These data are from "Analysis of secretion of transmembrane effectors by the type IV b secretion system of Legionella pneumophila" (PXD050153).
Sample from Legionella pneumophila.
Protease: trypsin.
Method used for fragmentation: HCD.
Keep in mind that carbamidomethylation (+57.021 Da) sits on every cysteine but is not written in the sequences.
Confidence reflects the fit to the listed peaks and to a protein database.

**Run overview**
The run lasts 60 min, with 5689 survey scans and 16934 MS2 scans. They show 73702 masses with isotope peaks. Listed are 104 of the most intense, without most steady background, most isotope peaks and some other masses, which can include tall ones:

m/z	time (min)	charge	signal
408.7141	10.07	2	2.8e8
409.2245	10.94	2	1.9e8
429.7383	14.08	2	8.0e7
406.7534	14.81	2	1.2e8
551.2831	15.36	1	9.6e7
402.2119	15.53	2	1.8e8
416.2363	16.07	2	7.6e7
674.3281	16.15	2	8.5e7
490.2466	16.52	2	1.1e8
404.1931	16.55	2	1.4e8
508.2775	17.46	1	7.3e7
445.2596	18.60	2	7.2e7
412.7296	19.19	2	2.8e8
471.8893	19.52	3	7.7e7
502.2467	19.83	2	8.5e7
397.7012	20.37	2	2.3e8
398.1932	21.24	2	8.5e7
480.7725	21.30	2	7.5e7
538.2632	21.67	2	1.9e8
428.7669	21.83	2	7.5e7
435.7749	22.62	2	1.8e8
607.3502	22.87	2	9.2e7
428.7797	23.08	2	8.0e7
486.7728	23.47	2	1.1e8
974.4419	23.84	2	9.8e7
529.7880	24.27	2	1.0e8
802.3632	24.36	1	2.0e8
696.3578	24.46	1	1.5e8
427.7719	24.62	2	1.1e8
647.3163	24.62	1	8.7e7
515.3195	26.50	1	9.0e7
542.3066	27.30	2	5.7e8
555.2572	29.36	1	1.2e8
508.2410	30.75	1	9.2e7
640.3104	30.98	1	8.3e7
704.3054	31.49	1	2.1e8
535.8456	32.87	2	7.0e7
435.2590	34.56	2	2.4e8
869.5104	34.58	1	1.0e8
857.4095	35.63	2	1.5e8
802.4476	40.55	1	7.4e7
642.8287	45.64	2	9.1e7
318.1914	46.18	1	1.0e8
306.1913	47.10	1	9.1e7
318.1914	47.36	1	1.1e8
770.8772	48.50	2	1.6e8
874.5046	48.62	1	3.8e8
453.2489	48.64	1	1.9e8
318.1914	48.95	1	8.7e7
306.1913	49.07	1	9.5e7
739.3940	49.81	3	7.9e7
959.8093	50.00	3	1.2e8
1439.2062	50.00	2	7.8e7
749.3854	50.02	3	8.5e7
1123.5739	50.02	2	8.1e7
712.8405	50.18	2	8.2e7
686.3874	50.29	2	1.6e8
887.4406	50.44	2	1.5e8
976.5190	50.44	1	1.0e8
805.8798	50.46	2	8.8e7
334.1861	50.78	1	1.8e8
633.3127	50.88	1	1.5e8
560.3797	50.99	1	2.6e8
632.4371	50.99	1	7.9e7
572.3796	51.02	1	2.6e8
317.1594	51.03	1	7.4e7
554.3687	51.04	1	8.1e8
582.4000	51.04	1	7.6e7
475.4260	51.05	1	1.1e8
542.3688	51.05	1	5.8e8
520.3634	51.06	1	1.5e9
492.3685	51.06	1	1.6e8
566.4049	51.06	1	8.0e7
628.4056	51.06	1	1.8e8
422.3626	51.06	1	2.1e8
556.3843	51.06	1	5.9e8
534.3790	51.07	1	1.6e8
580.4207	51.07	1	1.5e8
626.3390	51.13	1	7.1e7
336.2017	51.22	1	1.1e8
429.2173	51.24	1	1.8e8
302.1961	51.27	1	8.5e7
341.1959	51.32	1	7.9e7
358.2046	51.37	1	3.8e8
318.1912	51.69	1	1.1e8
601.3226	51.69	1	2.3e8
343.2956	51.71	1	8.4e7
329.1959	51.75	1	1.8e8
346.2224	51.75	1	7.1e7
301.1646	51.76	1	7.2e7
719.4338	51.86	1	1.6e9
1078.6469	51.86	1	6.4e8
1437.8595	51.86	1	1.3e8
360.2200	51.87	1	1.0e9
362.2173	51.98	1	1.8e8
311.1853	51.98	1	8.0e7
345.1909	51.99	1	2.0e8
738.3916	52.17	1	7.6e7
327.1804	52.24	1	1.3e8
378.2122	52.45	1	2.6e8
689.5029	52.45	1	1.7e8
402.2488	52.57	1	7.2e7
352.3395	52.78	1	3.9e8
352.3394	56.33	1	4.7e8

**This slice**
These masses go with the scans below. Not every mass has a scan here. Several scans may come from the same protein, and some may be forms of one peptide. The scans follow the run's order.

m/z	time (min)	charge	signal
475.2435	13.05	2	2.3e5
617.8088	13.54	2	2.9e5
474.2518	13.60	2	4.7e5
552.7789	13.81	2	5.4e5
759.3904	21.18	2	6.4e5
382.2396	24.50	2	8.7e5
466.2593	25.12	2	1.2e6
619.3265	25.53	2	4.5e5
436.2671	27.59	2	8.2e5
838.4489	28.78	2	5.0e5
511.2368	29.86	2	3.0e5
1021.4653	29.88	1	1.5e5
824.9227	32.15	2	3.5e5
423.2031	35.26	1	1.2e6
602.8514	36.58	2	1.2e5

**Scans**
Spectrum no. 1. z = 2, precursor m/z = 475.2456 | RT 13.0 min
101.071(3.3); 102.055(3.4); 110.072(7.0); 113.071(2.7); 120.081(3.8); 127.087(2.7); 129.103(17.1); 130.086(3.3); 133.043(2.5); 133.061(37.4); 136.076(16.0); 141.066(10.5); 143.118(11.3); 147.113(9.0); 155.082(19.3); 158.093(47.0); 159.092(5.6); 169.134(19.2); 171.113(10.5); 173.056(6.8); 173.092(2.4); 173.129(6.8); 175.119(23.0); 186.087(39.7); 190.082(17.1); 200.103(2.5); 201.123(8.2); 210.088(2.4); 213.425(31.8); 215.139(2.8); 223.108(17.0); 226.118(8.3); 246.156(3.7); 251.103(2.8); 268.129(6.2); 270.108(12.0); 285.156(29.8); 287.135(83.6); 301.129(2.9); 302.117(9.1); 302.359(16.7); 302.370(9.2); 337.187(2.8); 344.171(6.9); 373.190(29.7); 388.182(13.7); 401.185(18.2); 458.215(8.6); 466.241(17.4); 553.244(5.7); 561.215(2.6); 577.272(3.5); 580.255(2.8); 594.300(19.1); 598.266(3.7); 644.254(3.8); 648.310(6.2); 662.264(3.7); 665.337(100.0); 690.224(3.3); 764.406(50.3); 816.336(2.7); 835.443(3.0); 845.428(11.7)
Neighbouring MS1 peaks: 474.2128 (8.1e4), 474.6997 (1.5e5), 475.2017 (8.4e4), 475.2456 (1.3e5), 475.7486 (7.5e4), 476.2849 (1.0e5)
Fragment annotation: 101.071 Q immonium, 120.081 F immonium, 158.093 a2, 175.119 y1, 186.087 b2, 268.129 b3-NH3, 285.156 b3, 466.241 y4, 577.272 y5-NH3, 594.300 y5, 648.310 y6-NH3, 665.337 y6, 764.406 y7, 835.443 y8
Peptide call: NAVAQGSFR
Assignment confidence: 99%

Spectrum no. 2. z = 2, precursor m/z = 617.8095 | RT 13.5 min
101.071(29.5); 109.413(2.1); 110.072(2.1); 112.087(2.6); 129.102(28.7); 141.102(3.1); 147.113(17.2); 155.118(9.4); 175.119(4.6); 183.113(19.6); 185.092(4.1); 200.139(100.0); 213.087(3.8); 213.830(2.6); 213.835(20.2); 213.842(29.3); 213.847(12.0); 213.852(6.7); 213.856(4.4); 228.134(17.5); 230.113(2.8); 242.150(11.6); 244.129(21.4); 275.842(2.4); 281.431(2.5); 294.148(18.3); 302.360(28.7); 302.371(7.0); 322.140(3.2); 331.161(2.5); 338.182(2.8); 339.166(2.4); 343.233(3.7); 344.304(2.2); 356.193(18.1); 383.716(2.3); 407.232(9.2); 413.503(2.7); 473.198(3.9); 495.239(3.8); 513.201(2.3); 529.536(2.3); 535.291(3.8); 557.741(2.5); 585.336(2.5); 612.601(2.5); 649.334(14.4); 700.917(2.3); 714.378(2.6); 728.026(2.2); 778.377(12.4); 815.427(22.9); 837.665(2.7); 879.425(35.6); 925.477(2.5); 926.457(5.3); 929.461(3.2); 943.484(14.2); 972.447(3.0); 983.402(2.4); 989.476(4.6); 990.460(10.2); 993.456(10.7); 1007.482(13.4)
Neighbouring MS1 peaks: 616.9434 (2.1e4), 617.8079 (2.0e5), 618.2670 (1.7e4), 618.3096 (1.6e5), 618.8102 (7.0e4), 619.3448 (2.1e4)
Fragment annotation: 101.071 Q immonium, 129.102 y1-H2O, 147.113 y1, 200.139 a2, 228.134 b2, 230.113 internal QT, 242.150 internal LQ, 294.148 y2, 338.182 b3-H2O, 339.166 b3-NH3, 343.233 y3-CH4SO, 356.193 b3, 407.232 y3, 473.198 internal QTEN, 495.239 y8-H2O(2+), 535.291 y4, 585.336 y5-CH4SO, 649.334 y5, 714.378 y6-CH4SO, 778.377 y6, 815.427 y7-CH4SO, 879.425 y7, 943.484 y8-CH4SO, 989.476 y8-H2O, 990.460 y8-NH3, 1007.482 y8
Peptide call: NLQTENQLM(+15.99)K
Assignment confidence: 50%
Other candidates: NIQTENQLM(+15.99)K (prob. 50%)
Leucine and isoleucine cannot be told apart here.

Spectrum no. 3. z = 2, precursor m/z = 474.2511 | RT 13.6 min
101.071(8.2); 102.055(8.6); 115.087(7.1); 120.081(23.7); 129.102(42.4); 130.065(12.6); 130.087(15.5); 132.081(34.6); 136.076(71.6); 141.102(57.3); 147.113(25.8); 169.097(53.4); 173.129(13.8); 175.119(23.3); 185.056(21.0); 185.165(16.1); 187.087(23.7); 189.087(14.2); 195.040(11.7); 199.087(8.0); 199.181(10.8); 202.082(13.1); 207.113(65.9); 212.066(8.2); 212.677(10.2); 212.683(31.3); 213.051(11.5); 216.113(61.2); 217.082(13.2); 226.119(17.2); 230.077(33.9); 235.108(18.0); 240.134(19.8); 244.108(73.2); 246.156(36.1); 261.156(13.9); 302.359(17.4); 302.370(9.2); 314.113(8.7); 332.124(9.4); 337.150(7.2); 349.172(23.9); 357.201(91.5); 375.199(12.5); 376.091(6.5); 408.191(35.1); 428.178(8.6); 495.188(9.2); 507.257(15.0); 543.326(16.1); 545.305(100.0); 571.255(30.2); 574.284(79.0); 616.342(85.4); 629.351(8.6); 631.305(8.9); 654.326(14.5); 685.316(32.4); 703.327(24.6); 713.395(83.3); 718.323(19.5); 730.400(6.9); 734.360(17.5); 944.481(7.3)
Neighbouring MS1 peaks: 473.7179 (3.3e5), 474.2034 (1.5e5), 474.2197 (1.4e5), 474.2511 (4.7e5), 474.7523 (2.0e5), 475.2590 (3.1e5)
Fragment annotation: 102.055 E immonium, 136.076 Y immonium, 175.119 y1, 207.113 a2, 235.108 b2, 240.134 internal APA, 246.156 y2, 357.201 y7(2+), 375.199 y3, 545.305 y5, 616.342 y6, 713.395 y7
Peptide call: YAPAAVEAR
Assignment confidence: 99%

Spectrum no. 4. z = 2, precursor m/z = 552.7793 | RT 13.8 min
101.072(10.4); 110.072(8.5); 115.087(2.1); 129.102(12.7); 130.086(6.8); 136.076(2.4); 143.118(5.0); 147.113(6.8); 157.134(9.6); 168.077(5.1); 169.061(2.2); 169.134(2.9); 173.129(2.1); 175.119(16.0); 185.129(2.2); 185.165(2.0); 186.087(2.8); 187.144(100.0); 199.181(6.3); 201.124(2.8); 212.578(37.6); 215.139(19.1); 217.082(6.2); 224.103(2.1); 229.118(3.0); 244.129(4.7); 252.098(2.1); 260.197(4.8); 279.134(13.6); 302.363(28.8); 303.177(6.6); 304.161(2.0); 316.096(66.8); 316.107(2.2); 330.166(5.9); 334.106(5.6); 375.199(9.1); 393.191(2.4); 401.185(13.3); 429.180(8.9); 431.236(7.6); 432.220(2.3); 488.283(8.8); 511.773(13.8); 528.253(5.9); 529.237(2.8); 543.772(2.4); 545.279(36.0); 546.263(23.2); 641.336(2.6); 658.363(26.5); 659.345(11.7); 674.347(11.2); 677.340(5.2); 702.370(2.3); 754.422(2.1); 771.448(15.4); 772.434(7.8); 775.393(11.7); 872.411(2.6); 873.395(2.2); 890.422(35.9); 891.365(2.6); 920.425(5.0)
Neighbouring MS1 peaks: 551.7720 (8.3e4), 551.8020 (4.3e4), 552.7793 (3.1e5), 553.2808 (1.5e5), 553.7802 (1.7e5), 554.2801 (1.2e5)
Fragment annotation: 129.102 y1-H2O, 130.086 y1-NH3, 147.113 y1, 187.144 a2, 215.139 b2, 244.129 y2-NH3, 330.166 b3, 375.199 y3, 488.283 y4, 543.772 precursor-H2O(2+), 674.347 y6, 775.393 y7, 872.411 y8-H2O, 873.395 y8-NH3, 890.422 y8
Peptide call: TLDTGEINNK
Assignment confidence: 99%

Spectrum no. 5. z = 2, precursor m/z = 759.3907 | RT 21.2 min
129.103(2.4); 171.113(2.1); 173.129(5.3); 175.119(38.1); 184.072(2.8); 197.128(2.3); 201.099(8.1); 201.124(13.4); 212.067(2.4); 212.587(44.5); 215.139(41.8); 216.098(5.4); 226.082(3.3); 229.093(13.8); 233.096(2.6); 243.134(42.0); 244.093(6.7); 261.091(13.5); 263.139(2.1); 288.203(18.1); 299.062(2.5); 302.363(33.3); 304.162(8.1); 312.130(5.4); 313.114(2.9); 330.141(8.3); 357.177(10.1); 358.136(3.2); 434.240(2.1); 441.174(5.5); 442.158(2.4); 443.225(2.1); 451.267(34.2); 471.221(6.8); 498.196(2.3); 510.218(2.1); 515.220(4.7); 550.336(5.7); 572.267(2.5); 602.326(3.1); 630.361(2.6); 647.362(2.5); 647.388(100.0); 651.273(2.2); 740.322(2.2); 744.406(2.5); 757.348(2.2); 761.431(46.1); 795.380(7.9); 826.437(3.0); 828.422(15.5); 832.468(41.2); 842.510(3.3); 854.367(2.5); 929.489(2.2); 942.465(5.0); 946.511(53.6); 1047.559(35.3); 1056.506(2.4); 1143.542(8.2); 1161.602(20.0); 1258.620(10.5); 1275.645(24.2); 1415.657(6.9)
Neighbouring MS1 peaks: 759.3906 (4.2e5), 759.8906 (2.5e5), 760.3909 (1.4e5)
Fragment annotation: 175.119 y1, 197.128 internal PV, 201.099 internal NN-CO, 215.139 a2, 216.098 internal NT, 226.082 internal EN-H2O, 229.093 internal NN, 243.134 b2, 244.093 internal EN, 263.139 internal VY, 288.203 y2, 312.130 internal NNT-H2O, 330.141 internal NNT, 357.177 b3, 358.136 internal ENN, 434.240 y3-NH3, 443.225 a4, 451.267 y3, 471.221 b4, 550.336 y4, 572.267 b5, 630.361 y5-NH3, 647.388 y5, 740.322 b7-NH3, 744.406 y6-NH3, 757.348 b7, 761.431 y6, 832.468 y7, 854.367 b8-NH3, 929.489 y8-NH3, 946.511 y8, 1047.559 y9, 1161.602 y10, 1258.620 y11-NH3, 1275.645 y11
Peptide call: IENNTNANPVYIR
Assignment confidence: 99%

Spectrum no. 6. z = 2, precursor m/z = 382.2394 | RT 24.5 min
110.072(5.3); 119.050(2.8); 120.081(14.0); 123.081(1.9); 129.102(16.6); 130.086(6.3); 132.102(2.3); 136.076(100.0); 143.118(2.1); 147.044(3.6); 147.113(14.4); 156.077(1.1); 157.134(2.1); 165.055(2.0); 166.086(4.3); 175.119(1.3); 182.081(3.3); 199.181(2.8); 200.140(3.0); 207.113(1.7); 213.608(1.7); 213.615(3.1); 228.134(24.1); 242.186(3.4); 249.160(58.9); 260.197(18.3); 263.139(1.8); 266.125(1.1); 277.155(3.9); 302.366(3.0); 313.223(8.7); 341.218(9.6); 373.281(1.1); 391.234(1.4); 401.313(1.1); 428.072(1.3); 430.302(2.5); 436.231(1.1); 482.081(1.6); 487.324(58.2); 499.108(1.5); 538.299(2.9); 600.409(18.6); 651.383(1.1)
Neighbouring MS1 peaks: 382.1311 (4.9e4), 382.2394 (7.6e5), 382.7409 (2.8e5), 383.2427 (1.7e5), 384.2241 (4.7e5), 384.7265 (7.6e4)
Fragment annotation: 129.102 y1-H2O, 130.086 y1-NH3, 136.076 Y immonium, 147.113 y1, 228.134 internal IGG, 242.186 y2-H2O, 249.160 a2, 260.197 y2, 277.155 b2, 341.218 internal IGGI, 373.281 y3, 430.302 y4, 487.324 y5, 600.409 y6
Peptide call: YIGGIIK
Assignment confidence: 99%

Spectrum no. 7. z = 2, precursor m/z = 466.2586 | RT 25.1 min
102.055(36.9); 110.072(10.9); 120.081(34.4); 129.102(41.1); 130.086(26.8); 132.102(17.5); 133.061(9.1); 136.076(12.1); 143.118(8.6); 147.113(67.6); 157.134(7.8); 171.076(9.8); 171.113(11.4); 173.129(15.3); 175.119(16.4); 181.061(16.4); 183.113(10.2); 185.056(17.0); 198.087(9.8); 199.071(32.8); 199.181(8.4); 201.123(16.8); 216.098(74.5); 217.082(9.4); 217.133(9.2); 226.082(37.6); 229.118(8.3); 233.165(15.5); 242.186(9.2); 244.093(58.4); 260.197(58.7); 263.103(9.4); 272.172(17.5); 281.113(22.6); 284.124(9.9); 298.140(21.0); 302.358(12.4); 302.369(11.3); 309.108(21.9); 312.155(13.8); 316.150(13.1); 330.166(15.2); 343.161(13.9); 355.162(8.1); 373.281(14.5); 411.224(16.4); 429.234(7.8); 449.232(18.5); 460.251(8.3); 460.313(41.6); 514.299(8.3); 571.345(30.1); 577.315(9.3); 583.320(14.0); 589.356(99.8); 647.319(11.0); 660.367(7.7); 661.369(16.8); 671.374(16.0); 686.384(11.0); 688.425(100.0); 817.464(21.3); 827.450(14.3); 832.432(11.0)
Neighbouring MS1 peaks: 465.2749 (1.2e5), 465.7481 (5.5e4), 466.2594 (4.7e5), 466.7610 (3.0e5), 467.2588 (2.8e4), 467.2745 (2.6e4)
Fragment annotation: 102.055 E immonium, 129.102 y1-H2O, 130.086 y1-NH3, 147.113 y1, 173.129 internal SL-CO, 183.113 internal SL-H2O, 199.071 internal ES-H2O, 201.123 internal SL, 216.098 a2, 217.082 internal ES, 226.082 b2-H2O, 229.118 internal EV, 242.186 y2-H2O, 244.093 b2, 260.197 y2, 298.140 internal VES-H2O, 312.155 internal ESL-H2O, 316.150 internal VES, 330.166 internal ESL, 343.161 b3, 373.281 y3, 429.234 internal VESL, 460.313 y4, 571.345 y5-H2O, 589.356 y5, 688.425 y6, 817.464 y7
Peptide call: NEVESLLK
Assignment confidence: 99%

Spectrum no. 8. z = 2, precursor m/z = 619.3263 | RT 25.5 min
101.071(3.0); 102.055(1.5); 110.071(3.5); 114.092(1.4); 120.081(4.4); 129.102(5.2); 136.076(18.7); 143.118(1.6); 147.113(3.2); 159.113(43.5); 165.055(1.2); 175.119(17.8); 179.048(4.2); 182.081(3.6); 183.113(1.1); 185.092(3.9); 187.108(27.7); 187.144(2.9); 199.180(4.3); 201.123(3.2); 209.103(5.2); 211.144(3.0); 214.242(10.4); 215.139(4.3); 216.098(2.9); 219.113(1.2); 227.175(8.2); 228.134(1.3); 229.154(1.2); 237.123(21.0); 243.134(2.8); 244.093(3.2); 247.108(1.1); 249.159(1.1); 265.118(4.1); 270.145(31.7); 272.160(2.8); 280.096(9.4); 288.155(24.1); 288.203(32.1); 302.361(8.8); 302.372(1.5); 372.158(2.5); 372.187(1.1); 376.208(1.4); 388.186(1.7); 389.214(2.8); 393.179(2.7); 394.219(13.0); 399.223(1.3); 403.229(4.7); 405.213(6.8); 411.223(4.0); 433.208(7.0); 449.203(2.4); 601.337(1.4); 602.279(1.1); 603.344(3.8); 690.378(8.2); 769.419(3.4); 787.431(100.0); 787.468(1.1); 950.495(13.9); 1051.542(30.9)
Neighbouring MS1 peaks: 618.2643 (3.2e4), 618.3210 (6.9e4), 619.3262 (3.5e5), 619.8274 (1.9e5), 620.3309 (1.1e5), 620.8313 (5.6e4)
Fragment annotation: 136.076 Y immonium, 159.113 a2, 175.119 y1, 183.113 internal VT-H2O, 185.092 internal PS, 187.108 b2, 187.144 internal TL-CO, 201.123 internal VT, 215.139 internal TL, 237.123 internal TY-CO, 247.108 internal TY-H2O, 265.118 internal TY, 270.145 b3-H2O, 288.155 b3, 372.187 y3-NH3, 389.214 y3, 394.219 y7(2+), 399.223 internal PSTL, 433.208 b4-H2O, 449.203 internal TYPS, 603.344 y5, 690.378 y6, 769.419 y7-H2O, 787.431 y7, 950.495 y8, 1051.542 y9
Peptide call: SVTYPSTLVDR
Assignment confidence: 99%

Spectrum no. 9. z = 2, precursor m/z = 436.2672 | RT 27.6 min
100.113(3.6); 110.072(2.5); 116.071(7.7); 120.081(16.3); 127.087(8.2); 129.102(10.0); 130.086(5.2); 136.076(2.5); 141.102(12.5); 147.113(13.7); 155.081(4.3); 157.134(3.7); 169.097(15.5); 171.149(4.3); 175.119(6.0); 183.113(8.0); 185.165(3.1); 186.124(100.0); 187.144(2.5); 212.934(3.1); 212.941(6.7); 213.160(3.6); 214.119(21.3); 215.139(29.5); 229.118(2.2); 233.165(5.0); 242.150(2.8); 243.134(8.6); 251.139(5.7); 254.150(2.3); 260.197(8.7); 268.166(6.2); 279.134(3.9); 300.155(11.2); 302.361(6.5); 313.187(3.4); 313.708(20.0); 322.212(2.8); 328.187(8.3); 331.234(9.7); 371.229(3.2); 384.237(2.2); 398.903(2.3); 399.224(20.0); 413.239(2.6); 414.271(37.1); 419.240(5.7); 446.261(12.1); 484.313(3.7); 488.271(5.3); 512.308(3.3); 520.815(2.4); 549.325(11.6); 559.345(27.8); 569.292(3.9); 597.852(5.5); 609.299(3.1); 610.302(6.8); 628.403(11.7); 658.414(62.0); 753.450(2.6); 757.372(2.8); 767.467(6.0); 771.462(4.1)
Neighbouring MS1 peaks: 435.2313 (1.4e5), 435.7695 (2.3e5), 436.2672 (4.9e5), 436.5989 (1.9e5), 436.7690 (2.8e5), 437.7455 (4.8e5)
Fragment annotation: 129.102 y1-H2O, 130.086 y1-NH3, 147.113 y1, 185.165 internal VL-CO, 186.124 a2, 213.160 internal VL, 214.119 b2, 229.118 internal LD, 260.197 y2, 300.155 internal LDA, 313.187 b3, 328.187 internal VLD, 331.234 y3, 399.224 internal VLDA, 413.239 internal LDAI, 446.261 y4, 559.345 y5, 658.414 y6
Peptide call: NVVLDAIK
Assignment confidence: 99%

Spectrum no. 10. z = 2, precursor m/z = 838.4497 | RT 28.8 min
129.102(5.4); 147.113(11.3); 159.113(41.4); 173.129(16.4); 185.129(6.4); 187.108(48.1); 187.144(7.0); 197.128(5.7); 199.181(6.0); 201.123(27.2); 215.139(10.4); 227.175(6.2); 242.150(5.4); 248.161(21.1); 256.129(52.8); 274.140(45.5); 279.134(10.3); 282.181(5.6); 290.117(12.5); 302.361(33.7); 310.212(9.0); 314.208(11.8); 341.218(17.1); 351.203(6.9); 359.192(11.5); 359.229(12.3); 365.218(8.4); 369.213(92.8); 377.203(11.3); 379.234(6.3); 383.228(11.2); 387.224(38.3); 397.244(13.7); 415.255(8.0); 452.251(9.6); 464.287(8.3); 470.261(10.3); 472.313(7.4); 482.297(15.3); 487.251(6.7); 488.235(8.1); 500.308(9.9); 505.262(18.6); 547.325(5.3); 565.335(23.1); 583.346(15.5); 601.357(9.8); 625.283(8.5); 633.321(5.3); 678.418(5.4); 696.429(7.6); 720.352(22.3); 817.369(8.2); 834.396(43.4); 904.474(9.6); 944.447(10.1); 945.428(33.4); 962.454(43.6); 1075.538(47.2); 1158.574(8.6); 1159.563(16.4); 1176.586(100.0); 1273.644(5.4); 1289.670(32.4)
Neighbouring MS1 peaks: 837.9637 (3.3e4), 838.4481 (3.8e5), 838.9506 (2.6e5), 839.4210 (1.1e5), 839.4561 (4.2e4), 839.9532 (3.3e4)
Fragment annotation: 129.102 y1-H2O, 147.113 y1, 159.113 a2, 173.129 internal SL-CO, 187.108 b2, 187.144 internal IT-CO, 197.128 internal IT-H2O, 199.181 internal LI-CO, 201.123 internal SL, 215.139 internal IT, 227.175 internal LI, 242.150 internal LQ, 248.161 y2, 256.129 b3-H2O, 274.140 b3, 314.208 internal SLI, 359.192 y3-H2O, 359.229 a4, 369.213 b4-H2O, 377.203 y3, 387.224 b4, 415.255 internal SLIT, 472.313 a5, 482.297 b5-H2O, 487.251 y4-H2O, 488.235 y4-NH3, 500.308 b5, 505.262 y4, 583.346 b6-H2O, 601.357 b6, 633.321 y5, 696.429 b7-H2O, 720.352 y6, 817.369 y7-NH3, 834.396 y7, 944.447 y8-H2O, 945.428 y8-NH3, 962.454 y8, 1075.538 y9, 1158.574 y10-H2O, 1159.563 y10-NH3, 1176.586 y10, 1289.670 y11
Peptide call: SVSLITLQNSQQETK
Assignment confidence: 99%

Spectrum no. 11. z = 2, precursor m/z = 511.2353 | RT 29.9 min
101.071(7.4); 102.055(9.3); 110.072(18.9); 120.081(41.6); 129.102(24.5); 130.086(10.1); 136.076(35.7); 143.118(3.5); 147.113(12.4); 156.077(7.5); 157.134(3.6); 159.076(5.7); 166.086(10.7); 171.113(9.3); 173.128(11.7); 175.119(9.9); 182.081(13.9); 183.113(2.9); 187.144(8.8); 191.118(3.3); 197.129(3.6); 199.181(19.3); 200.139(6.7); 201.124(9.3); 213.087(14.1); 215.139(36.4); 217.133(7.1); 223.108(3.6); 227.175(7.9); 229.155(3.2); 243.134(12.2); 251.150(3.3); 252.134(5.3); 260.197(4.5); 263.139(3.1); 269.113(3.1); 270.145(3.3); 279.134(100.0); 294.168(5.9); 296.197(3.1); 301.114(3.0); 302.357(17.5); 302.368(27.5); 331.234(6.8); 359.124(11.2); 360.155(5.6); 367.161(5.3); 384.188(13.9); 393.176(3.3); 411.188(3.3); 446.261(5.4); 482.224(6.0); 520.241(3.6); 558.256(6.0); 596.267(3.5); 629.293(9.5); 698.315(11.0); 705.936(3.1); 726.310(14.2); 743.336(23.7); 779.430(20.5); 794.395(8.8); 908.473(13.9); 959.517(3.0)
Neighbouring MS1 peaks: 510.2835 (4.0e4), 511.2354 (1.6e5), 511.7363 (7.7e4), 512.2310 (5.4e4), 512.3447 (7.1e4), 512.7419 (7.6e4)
Fragment annotation: 120.081 F immonium, 136.076 Y immonium, 182.081 y1, 217.133 a2, 252.134 internal PTA-H2O, 270.145 internal PTA, 279.134 y2, 360.155 b3, 384.188 internal PTAN, 393.176 y3, 411.188 internal PDPT, 482.224 internal PDPTA, 558.256 b5, 596.267 internal PDPTAN, 629.293 b6, 726.310 b7-NH3, 743.336 b7
Peptide call: FPDPTANPY
Assignment confidence: 98%

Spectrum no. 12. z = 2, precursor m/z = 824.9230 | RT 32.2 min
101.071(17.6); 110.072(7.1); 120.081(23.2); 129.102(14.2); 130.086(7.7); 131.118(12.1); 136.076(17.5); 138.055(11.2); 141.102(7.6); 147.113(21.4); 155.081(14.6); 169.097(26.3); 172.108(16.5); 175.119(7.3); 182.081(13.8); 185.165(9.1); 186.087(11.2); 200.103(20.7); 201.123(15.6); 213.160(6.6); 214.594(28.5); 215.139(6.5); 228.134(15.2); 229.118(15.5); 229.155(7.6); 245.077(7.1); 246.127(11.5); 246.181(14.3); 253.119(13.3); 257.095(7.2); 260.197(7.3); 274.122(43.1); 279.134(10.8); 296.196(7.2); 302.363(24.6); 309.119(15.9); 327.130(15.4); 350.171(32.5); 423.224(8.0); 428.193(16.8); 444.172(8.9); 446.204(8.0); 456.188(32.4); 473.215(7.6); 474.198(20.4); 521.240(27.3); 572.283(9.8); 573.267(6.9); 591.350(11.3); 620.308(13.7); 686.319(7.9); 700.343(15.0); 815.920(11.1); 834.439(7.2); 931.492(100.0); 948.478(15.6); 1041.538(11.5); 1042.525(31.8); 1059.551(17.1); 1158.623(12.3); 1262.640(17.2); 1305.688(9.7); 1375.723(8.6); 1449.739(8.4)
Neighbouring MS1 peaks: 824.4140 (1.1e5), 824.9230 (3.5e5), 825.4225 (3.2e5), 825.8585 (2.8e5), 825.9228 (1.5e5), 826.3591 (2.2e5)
Fragment annotation: 101.071 a1, 120.081 F immonium, 129.102 y1-H2O, 130.086 y1-NH3, 147.113 y1, 172.108 a2, 185.165 internal LV-CO, 200.103 b2, 213.160 internal LV, 215.139 internal TL, 228.134 internal VQ, 229.155 y2-NH3, 246.181 y2, 327.130 b4-NH3, 473.215 b5-H2O, 474.198 b5-NH3, 521.240 y4, 572.283 b6-H2O, 573.267 b6-NH3, 620.308 y5, 686.319 internal PTLVCD, 700.343 b7-H2O, 815.920 precursor-H2O(2+), 834.439 y7, 931.492 y8, 1041.538 y9-H2O, 1042.525 y9-NH3, 1059.551 y9, 1158.623 y10, 1305.688 y11, 1449.739 y13
Peptide call: QAGSFVQPTLVCDVK
Assignment confidence: 99%

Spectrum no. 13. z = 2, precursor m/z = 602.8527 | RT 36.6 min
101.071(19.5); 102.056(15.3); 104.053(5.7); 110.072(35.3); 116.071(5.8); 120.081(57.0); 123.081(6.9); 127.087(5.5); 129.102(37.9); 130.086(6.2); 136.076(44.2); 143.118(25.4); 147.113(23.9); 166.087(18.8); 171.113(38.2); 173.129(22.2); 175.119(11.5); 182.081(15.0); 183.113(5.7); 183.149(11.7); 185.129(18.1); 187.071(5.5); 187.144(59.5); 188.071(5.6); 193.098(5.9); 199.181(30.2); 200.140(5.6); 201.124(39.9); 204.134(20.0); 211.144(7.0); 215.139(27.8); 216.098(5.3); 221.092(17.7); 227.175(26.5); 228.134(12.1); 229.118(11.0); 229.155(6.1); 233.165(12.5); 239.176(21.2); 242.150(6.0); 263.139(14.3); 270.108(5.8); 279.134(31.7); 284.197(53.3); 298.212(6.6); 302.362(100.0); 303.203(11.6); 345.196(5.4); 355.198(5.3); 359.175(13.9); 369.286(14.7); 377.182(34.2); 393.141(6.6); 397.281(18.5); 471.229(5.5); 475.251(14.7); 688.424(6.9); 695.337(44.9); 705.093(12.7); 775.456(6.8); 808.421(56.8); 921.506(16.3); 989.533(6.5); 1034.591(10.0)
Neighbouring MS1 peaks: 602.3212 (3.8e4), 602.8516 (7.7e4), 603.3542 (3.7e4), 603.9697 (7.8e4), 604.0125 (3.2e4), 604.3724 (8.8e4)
Fragment annotation: 129.102 y1-H2O, 130.086 y1-NH3, 136.076 Y immonium, 143.118 a2, 147.113 y1, 171.113 b2, 204.134 y2, 284.197 b3, 298.212 internal ALI, 303.203 y3, 369.286 a4, 393.141 internal GYGD, 397.281 b4, 475.251 y5, 695.337 y7, 808.421 y8, 921.506 y9, 1034.591 y10
Peptide call: VALILGYGDVGK
Assignment confidence: 99%

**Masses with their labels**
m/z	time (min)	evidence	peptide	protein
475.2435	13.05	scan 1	NAVAQGSFR	Translocation and assembly module subunit TamA (A0A2S6F6G5)
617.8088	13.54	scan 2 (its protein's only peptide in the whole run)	NLQTENQLM(+15.99)K (I or L uncertain)	Probable alginate O-acetylase (Q5ZXE2) (rests on one peptide)
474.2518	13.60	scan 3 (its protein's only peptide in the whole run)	YAPAAVEAR	peptidoglycan lytic exotransglycosylase (A0AAN5PDT8) (rests on one peptide)
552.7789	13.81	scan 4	TLDTGEINNK	Hypothetical BNR/Asp box repeat protein (Q5ZRE3)
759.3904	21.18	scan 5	IENNTNANPVYIR	Hypothetical BNR/Asp box repeat protein (Q5ZRE3)
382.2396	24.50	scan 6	YIGGIIK	Glutamine synthetase (A0A128UQH5)
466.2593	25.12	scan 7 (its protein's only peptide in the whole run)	NEVESLLK	Lpg0365 family Dot/Icm T4SS effector (A0AAN5Q351) (rests on one peptide)
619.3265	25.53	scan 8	SVTYPSTLVDR	Hypothetical BNR/Asp box repeat protein (Q5ZRE3)
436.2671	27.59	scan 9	NVVLDAIK	Glutamine synthetase (A0A128UQH5)
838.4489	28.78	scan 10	SVSLITLQNSQQETK	HlyD family secretion protein (A0AAN5PJT6)
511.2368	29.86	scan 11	FPDPTANPY	Glutamine synthetase (A0A128UQH5)
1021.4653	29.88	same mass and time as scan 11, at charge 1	FPDPTANPY	Glutamine synthetase (A0A128UQH5)
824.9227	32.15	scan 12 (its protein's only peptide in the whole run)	QAGSFVQPTLVCDVK	gabD (rests on one peptide)
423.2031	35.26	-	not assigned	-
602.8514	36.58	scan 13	VALILGYGDVGK	ahcY

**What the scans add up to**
- Scans 4, 5 and 8: 3 peptides of Hypothetical BNR/Asp box repeat protein (lpg2939, Q5ZRE3). These scans cover residues 49-61 and 341-361 of its 390 residues.
- Scans 6, 9 and 11: 3 peptides of Glutamine synthetase (glnA_1, A0A128UQH5). These scans cover residues 4-11, 298-304 and 361-369 of its 469 residues.